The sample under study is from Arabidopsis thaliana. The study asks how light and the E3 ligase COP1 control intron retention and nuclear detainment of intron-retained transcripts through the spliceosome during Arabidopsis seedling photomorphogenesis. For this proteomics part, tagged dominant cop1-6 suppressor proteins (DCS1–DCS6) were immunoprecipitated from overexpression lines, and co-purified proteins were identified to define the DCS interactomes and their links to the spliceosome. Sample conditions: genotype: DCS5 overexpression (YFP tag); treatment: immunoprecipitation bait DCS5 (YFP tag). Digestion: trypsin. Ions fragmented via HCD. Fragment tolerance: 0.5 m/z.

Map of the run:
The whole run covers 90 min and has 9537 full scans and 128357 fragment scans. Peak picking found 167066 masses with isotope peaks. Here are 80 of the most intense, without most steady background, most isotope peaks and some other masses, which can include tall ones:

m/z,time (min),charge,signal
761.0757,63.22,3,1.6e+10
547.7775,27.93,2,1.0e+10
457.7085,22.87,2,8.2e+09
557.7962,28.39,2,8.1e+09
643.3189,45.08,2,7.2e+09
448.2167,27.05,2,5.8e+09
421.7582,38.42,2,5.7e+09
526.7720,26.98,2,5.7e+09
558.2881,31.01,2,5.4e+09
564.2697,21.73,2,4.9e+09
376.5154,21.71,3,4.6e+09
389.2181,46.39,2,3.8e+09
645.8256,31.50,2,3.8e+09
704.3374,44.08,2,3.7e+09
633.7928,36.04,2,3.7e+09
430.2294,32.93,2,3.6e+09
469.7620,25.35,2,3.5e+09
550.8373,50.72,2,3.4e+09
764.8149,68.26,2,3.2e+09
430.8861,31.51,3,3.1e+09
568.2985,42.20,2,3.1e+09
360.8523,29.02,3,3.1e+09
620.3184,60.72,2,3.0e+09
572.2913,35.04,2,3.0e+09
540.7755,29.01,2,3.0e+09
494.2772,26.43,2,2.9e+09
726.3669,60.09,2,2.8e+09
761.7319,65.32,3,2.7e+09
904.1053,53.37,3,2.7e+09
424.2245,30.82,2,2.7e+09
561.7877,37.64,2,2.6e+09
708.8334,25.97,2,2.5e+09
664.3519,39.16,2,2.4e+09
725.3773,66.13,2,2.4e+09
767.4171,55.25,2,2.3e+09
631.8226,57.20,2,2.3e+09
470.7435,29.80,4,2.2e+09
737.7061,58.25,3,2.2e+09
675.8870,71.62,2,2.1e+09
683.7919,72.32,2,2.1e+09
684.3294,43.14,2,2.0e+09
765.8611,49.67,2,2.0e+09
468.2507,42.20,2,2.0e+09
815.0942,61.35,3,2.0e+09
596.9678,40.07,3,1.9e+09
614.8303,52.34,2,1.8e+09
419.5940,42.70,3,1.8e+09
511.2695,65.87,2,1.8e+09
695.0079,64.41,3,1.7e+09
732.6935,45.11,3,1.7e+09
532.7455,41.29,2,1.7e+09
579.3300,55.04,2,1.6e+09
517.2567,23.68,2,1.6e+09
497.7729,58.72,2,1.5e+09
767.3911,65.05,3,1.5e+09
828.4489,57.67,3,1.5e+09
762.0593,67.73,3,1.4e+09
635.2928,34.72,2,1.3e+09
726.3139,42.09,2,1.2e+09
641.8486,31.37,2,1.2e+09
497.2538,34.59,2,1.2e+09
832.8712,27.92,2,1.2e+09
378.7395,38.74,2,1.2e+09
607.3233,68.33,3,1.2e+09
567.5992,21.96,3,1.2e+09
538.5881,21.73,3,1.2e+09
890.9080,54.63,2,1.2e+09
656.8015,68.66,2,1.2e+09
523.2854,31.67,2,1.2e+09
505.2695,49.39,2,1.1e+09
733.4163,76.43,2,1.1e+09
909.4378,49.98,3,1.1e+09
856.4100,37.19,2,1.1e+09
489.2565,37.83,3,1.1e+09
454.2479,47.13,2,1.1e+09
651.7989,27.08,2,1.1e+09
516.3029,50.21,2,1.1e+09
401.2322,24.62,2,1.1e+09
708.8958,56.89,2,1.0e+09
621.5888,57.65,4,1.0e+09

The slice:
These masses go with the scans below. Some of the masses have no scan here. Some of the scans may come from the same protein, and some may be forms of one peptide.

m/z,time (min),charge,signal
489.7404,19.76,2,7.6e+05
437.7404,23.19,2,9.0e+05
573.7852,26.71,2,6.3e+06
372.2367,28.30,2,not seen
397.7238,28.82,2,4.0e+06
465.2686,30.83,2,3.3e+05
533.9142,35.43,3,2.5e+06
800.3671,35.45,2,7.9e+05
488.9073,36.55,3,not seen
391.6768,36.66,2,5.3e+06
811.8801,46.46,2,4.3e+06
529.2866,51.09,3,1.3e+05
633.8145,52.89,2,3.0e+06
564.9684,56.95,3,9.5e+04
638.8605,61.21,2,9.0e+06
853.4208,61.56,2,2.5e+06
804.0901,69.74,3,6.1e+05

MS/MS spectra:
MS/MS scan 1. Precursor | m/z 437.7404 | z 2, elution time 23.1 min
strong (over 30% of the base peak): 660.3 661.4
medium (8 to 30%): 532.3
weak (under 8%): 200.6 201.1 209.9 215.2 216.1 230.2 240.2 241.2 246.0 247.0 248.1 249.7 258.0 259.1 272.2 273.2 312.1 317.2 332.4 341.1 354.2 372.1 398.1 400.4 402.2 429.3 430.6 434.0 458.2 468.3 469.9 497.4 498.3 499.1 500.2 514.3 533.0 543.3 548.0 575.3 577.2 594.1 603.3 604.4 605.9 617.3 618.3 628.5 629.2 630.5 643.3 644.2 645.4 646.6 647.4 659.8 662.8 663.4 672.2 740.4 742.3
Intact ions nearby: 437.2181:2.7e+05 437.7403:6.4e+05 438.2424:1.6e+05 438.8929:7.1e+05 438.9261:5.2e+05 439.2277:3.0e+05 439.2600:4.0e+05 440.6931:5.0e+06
Best hit: TIGAGSGGVR (confidence 65%)
Protein: Glutathione reductase, chloroplastic (EMB2360, P42770), if the peptide is right
Peak identities: y6 532.3; y7 603.3; y8 660.3; b2 215.2; b3 272.2; y8-17 643.3; y7 isotope 604.4; y8-17 isotope 644.2; y8 isotope 661.4

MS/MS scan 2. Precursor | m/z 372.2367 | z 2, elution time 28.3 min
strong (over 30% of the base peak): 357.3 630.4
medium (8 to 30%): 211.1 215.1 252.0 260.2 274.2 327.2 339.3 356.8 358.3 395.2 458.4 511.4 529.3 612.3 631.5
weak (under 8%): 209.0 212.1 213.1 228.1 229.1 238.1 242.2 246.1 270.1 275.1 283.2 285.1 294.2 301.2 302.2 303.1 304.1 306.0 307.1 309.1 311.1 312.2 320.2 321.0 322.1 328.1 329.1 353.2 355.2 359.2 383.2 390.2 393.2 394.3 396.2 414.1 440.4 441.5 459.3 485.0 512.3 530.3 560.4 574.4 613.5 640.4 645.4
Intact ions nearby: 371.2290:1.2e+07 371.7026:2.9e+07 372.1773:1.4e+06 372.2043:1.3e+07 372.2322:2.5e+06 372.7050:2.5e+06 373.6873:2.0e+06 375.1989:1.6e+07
Best hit: LTATPLK (confidence 95%)
Protein: Lysine--tRNA ligase, chloroplastic/mitochondrial (OVA5, Q9LJE2) (or a close relative)
Peak identities: y2 260.2; y3 357.3; y4 458.4; y5 529.3; y6 630.4; b2 215.1; y3-18 339.3; y5-18 511.4; y6-18 612.3; y3 isotope 358.3; y4 isotope 459.3; y6-18 isotope 613.5; y6 isotope 631.5

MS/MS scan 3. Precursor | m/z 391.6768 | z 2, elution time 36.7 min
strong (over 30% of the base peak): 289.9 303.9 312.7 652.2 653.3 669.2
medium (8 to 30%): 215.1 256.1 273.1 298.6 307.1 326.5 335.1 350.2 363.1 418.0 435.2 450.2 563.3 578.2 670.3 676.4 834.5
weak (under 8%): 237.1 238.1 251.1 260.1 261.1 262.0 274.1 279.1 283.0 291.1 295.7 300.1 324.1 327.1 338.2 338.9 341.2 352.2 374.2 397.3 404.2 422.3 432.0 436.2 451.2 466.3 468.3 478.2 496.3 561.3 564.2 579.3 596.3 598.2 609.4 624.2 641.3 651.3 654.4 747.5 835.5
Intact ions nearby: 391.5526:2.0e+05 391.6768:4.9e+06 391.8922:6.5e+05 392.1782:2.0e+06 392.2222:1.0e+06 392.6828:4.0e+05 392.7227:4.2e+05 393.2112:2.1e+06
Best hit: no peptide assigned

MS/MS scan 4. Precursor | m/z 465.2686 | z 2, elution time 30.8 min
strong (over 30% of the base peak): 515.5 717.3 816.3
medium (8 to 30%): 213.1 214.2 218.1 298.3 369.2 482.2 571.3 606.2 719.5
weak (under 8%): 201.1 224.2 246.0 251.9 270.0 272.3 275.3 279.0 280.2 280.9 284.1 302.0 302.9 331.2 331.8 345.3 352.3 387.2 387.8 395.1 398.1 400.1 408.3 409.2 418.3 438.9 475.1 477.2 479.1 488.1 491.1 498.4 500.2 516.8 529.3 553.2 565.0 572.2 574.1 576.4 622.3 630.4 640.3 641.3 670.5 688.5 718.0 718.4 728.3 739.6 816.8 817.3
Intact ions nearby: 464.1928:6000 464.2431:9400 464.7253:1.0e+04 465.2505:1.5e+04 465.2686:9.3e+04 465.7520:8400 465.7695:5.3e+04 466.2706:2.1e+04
Best hit: IVSDPSIAK (confidence 99%)
Protein: Protein LUTEIN DEFICIENT 5, chloroplastic (CYP97A3, Q93VK5)
Peak identities: y2 218.1; y3 331.2; y4 418.3; y5 515.5; y6 630.4; y7 717.3; y8 816.3; b2 213.1; a3 272.3; a6 571.3

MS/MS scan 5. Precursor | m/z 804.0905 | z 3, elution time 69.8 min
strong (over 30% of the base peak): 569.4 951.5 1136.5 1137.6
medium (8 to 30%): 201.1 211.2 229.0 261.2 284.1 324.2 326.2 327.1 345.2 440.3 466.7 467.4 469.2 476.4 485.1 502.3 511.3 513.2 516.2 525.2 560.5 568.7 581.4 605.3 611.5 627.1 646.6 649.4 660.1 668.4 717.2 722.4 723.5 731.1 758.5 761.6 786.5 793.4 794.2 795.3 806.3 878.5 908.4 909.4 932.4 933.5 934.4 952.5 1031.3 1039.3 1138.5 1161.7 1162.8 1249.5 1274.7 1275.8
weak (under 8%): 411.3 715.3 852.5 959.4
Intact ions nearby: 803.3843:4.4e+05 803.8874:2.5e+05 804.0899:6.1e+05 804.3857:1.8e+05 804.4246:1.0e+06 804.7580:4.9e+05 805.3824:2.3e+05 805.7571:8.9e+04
Best hit: TKPLDIPSVPILPMDTSRDEVS (confidence 99%)
Protein: Protein LUTEIN DEFICIENT 5, chloroplastic (CYP97A3, Q93VK5)
Peak identities: y5 605.3; y7 793.4; y8 908.4; y10 1136.5; y11 1249.5; b4 440.3; b6 668.4; b8 852.5; b9 951.5; b9^2+ 476.4; b11 1161.7; b11^2+ 581.4; b12 1274.7; b19^2+ or y9 1039.3; y8 isotope 909.4; b9 isotope 952.5; y10 isotope 1137.6; b11 isotope 1162.8; b12 isotope 1275.8

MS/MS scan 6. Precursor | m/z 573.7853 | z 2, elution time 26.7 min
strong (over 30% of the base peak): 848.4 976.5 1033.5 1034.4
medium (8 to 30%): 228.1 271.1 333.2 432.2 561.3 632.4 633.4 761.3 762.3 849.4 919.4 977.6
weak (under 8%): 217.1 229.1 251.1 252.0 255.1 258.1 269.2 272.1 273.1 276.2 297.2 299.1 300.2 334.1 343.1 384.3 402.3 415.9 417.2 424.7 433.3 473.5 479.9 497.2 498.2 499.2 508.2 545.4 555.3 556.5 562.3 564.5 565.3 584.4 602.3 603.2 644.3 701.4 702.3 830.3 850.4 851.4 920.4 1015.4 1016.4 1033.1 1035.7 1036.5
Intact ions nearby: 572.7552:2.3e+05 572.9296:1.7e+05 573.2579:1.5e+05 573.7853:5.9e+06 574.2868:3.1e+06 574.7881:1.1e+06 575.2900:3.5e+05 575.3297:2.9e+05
Best hit: IGGASEAEVGEK (confidence 99%)
Protein: Chaperonin CPN60, mitochondrial (CPN60, P29197)
Peak identities: y2 276.2; y3 333.2; y4 432.2; y5 561.3; y6 632.4; y7 761.3; y8 848.4; y8^2+ 424.7; y9 919.4; y10 976.5; y11 1033.5; b3 228.1; b4 299.1; y2-18 258.1; y8-18 830.3; y11-18 1015.4; b6-18 497.2; a4 271.1; y4 isotope 433.3; y5 isotope 562.3; y6 isotope 633.4; y7 isotope 762.3; y8 isotope 849.4; y9 isotope 920.4; y10 isotope 977.6; y11 isotope 1034.4

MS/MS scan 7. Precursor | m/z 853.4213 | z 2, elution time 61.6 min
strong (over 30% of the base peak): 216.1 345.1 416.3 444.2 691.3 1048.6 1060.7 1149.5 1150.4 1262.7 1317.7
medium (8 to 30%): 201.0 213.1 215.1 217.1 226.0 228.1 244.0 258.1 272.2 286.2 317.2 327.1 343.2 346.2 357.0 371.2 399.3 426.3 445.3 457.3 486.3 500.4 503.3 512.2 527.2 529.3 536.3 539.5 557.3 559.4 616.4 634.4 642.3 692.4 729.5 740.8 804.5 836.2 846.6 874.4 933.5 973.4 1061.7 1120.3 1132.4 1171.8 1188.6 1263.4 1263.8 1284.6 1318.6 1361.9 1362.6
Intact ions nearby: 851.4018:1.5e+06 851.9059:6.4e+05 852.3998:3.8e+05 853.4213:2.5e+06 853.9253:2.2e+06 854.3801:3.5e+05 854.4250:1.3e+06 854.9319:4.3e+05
Best hit: TGGEVITDELGMNLEK (confidence 99%)
Protein: Chaperonin CPN60, mitochondrial (CPN60, P29197)
Peak identities: y4 503.3; y5 634.4; y6 691.3; y7 804.5; y8 933.5; y9 1048.6; y10 1149.5; y11 1262.7; y12 1361.9; b3 216.1; b4 345.1; b5 444.2; b6 557.3; b13 1317.7; b4-18 327.1; b5-18 426.3; a4 317.2; a5 416.3; a6 529.3; a9 874.4; b5 isotope 445.3; y6 isotope 692.4; y10 isotope 1150.4; b13 isotope 1318.6

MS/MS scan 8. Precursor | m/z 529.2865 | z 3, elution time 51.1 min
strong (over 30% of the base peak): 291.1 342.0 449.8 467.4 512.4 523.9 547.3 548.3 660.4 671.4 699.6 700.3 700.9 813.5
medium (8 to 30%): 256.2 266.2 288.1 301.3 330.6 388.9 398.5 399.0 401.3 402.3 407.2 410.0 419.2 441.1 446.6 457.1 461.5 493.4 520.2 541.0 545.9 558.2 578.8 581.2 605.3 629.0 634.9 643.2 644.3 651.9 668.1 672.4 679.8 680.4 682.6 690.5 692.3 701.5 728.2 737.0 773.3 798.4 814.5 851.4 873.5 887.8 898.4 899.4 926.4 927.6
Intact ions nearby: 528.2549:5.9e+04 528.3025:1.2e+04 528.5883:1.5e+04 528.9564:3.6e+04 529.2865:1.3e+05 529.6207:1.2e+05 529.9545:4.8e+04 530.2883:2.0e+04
Best hit: WNRLENLLQQGSK (confidence 99%)
Protein: Protein ACTIVITY OF BC1 COMPLEX KINASE 3, chloroplastic (ABC1K3, Q9MA15)
Peak identities: y3 291.1; y4 419.2; y5 547.3; y6 660.4; y12^2+ 700.9; y12^3+ 467.4; b6 813.5; b6^2+ 407.2; y5 isotope 548.3; b6 isotope 814.5

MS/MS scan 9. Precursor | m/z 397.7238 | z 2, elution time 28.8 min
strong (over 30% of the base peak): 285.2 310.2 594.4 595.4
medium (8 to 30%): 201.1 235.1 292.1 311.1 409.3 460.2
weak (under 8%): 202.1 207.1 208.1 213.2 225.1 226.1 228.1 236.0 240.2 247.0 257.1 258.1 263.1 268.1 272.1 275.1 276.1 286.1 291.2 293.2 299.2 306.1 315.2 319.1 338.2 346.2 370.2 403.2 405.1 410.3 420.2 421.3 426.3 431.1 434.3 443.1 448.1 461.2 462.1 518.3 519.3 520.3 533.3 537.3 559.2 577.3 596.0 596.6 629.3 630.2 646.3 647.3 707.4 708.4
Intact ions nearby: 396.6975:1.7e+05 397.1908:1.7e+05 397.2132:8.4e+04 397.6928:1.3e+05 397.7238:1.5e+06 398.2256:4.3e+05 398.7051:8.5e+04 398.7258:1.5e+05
Best hit: SLGQVYK (confidence 99%)
Protein: Protein ACTIVITY OF BC1 COMPLEX KINASE 3, chloroplastic (ABC1K3, Q9MA15)
Peak identities: y2 310.2; y3 409.3; y4 537.3; y5 594.4; y6 707.4; b2 201.1; b3 258.1; y2-18 292.1; y4-17 520.3; y5-17 577.3; b3-18 240.2; y3 isotope 410.3; y5 isotope 595.4

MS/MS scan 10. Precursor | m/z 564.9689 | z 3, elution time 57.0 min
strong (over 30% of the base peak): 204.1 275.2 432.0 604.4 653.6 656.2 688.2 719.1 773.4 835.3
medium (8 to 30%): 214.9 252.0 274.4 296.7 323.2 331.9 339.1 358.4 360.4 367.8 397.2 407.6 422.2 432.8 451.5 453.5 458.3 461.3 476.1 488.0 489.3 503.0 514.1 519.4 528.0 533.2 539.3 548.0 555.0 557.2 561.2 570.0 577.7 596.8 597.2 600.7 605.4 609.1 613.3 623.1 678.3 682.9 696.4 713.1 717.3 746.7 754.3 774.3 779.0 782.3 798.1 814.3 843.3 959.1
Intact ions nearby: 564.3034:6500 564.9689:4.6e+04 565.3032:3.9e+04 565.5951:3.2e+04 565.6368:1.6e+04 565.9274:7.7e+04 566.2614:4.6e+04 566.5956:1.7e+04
Best hit: HGGAKDPAELLTDLAGK (confidence 99%)
Protein: hypothetical protein (AT9943_LOCUS21901, A0A7G2FFB3)
Peak identities: y2 204.1; y3 275.2; y6 604.4; y7 717.3; b3 252.0; b4 323.2; b8^2+ 367.8; b9^2+ 432.0; b13^2+ 653.6; y6 isotope 605.4

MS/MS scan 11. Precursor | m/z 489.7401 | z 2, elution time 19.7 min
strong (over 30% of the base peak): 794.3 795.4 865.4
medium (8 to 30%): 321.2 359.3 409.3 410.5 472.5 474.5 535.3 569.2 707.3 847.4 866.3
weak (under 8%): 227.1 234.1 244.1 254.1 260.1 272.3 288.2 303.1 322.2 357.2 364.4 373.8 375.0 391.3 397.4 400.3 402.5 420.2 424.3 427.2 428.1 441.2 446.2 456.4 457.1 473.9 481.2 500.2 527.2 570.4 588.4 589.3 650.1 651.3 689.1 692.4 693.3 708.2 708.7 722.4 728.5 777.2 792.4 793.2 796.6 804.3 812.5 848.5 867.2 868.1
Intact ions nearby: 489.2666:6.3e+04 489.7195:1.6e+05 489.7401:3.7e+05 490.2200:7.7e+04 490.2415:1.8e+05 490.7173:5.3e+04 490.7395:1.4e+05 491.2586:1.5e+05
Best hit: LASGDDVSSK (confidence 99%)
Protein: Protein LUTEIN DEFICIENT 5, chloroplastic (CYP97A3, Q93VK5)
Peak identities: y2 234.1; y3 321.2; y4 420.2; y5 535.3; y7 707.3; y8 794.3; y9 865.4; b3 272.3; y3-18 303.1; y9-18 847.4; b3-18 254.1; a3 244.1; y7 isotope 708.2; y8 isotope 795.4; y9-18 isotope 848.5; y9 isotope 866.3

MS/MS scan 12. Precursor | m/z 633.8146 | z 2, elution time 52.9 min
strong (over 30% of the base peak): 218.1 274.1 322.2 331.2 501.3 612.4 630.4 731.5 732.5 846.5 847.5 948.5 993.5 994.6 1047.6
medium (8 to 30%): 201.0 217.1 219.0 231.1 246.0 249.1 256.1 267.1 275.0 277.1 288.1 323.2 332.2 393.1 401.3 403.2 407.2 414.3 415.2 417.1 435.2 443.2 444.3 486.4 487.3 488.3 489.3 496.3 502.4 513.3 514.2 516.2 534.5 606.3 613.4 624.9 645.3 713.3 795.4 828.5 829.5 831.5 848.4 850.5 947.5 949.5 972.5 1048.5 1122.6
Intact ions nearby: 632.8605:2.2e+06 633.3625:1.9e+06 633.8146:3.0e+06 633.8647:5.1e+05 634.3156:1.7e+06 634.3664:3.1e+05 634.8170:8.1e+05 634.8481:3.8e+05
Best hit: SGEFDTEGLLAK (confidence 99%)
Protein: ACT domain-containing protein ACR11 (ACR11, Q9FZ47)
Peak identities: y2 218.1; y3 331.2; y4 444.3; y5 501.3; y6 630.4; y7 731.5; y8 846.5; y9 993.5; y10 1122.6; b3 274.1; y8-18 828.5; b3-18 256.1; b4-18 403.2; a4 393.1; parent-18^2+ 624.9; y5 isotope 502.4; y7 isotope 732.5; y8 isotope 847.5; y9 isotope 994.6

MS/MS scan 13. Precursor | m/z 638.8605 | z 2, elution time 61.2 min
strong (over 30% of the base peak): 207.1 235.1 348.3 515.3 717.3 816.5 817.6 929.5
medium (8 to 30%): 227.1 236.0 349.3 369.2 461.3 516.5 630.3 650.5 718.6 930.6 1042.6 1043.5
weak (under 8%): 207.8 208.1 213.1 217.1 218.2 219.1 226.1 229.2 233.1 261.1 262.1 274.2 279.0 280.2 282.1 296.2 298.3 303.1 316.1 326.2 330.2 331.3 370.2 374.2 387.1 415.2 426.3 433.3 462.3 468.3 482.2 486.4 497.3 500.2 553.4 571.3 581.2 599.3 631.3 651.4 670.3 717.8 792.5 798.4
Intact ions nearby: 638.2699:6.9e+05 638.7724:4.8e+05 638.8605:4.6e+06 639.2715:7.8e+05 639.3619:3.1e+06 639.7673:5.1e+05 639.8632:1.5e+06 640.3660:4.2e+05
Compared with scan 4, this peptide measures about 347.18 Da heavier. Recurring here: that scan's y2, y3, y5, y6, y7 and y8.
Best hit: SFLIVSDPSIAK (confidence 99%)
Protein: Protein LUTEIN DEFICIENT 5, chloroplastic (CYP97A3, Q93VK5)
Peak identities: y2 218.2; y3 331.3; y5 515.3; y6 630.3; y7 717.3; y8 816.5; y9 929.5; y10 1042.6; b2 235.1; b3 348.3; b4 461.3; y5-18 497.3; y8-18 798.4; b2-18 217.1; b3-18 330.2; a2 207.1; a4 433.3; b4 isotope 462.3; y5 isotope 516.5; y6 isotope 631.3; y8 isotope 817.6; y9 isotope 930.6; y10 isotope 1043.5

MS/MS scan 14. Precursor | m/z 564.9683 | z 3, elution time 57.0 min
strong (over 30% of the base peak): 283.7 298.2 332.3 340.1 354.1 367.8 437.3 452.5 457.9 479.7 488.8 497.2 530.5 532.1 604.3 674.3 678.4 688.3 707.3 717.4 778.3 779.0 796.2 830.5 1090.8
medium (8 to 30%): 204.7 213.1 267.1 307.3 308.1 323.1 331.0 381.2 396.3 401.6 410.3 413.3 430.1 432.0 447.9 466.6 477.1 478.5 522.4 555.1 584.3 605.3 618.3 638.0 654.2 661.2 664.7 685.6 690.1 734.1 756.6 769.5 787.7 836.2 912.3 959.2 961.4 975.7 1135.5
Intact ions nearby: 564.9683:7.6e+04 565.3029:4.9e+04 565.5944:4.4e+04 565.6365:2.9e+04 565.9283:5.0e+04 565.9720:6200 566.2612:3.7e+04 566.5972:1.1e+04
Same precursor as scan 10 and at about the same time. The peaks in common include scan 10's b4, b8^2+, y6 and y7.
Best hit: HGGAKDPAELLTDLAGK (confidence 99%)
Protein: hypothetical protein (AT9943_LOCUS21901, A0A7G2FFB3)
Peak identities: y6 604.3; y7 717.4; y8 830.5; y13^3+ 457.9; y16^2+ 778.3; b4 323.1; b6^2+ 283.7; b7^2+ 332.3; b8^2+ 367.8; b10^2+ 488.8; y6 isotope 605.3

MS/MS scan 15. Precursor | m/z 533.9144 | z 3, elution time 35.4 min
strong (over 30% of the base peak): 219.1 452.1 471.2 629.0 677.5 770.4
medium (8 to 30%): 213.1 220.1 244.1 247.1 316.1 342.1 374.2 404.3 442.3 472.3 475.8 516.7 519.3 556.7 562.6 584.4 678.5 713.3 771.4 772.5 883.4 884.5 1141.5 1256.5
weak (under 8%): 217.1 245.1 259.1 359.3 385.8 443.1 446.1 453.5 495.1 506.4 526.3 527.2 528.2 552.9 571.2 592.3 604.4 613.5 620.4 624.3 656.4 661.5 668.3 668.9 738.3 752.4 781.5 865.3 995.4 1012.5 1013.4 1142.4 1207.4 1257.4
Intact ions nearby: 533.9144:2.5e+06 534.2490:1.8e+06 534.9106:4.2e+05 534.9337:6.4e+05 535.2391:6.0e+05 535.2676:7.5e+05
Best hit: FVPDEEIGGHDGAEK (confidence 99%)
Protein: N-acyl-aliphatic-L-amino acid amidohydrolase (F20D10.340, Q9SZM2)
Peak identities: y4 404.3; y5 519.3; y6 656.4; y7 713.3; y8 770.4; y8^2+ 385.8; y9 883.4; y9^2+ 442.3; y10 1012.5; y11 1141.5; y12 1256.5; y12^2+ 629.0; y13^2+ 677.5; y13^3+ 452.1; b2 247.1; y2-17 259.1; y13-18^2+ 668.3; a2 219.1; y8 isotope 771.4; y11 isotope 1142.4; y12 isotope 1257.4

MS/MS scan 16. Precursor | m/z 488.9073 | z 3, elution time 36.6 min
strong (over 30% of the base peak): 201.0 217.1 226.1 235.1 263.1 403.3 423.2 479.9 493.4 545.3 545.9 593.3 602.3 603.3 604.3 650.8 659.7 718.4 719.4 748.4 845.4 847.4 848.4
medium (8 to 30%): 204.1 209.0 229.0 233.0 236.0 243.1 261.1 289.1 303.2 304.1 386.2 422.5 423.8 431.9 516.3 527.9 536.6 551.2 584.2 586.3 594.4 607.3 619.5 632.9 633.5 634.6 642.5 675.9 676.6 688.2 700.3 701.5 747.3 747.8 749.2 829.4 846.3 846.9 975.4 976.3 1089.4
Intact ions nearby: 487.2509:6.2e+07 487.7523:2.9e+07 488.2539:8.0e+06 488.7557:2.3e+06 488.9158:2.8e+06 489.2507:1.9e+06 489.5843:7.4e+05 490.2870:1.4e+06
Best hit: FDINKEDSLNNR (confidence 99%)
Protein: Glycosylinositol phosphorylceramide mannosyl transferase 1 (GMT1, Q9LY62)
Peak identities: y2 289.1; y3 403.3; y4 516.3; y5 603.3; y6 718.4; y7 847.4; y9^2+ 545.3; y10^2+ 602.3; y11^2+ 659.7; b2 263.1; b6 747.3; b7^2+ 431.9; y3-17 386.2; y6-18 700.3; y7-18 829.4; a2 235.1; y6 isotope 719.4; y7 isotope 848.4

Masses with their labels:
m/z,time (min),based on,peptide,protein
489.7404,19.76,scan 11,LASGDDVSSK,CYP97A3
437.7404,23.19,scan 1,TIGAGSGGVR (uncertain),"EMB2360, if the peptide is right"
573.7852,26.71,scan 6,IGGASEAEVGEK,CPN60
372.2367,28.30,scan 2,LTATPLK,OVA5 (or a close relative)
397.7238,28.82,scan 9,SLGQVYK,ABC1K3
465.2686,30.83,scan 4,IVSDPSIAK,CYP97A3
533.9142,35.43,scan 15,FVPDEEIGGHDGAEK,F20D10.340
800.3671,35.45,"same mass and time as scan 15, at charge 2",FVPDEEIGGHDGAEK,F20D10.340
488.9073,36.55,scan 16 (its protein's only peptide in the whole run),FDINKEDSLNNR,GMT1 (rests on one peptide)
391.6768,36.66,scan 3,unknown,-
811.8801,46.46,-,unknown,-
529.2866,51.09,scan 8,WNRLENLLQQGSK,ABC1K3
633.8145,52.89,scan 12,SGEFDTEGLLAK,ACR11
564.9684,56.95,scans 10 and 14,HGGAKDPAELLTDLAGK,hypothetical protein (A0A7G2FFB3)
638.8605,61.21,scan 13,SFLIVSDPSIAK,CYP97A3
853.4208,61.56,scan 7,TGGEVITDELGMNLEK,CPN60
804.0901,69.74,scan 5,TKPLDIPSVPILPMDTSRDEVS,CYP97A3

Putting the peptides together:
- Scans 4, 5, 11 and 13: 4 peptides of Protein LUTEIN DEFICIENT 5, chloroplastic (CYP97A3, Q93VK5). These scans cover residues 151-162, 356-365 and 570-591 of its 595 residues.
- Scans 6 and 7: 2 peptides of Chaperonin CPN60, mitochondrial (CPN60, P29197). These scans cover residues 326-341 and 411-422 of its 577 residues.
- Scans 8 and 9: 2 peptides of Protein ACTIVITY OF BC1 COMPLEX KINASE 3, chloroplastic (ABC1K3, Q9MA15). These scans cover residues 226-232 and 548-560 of its 711 residues.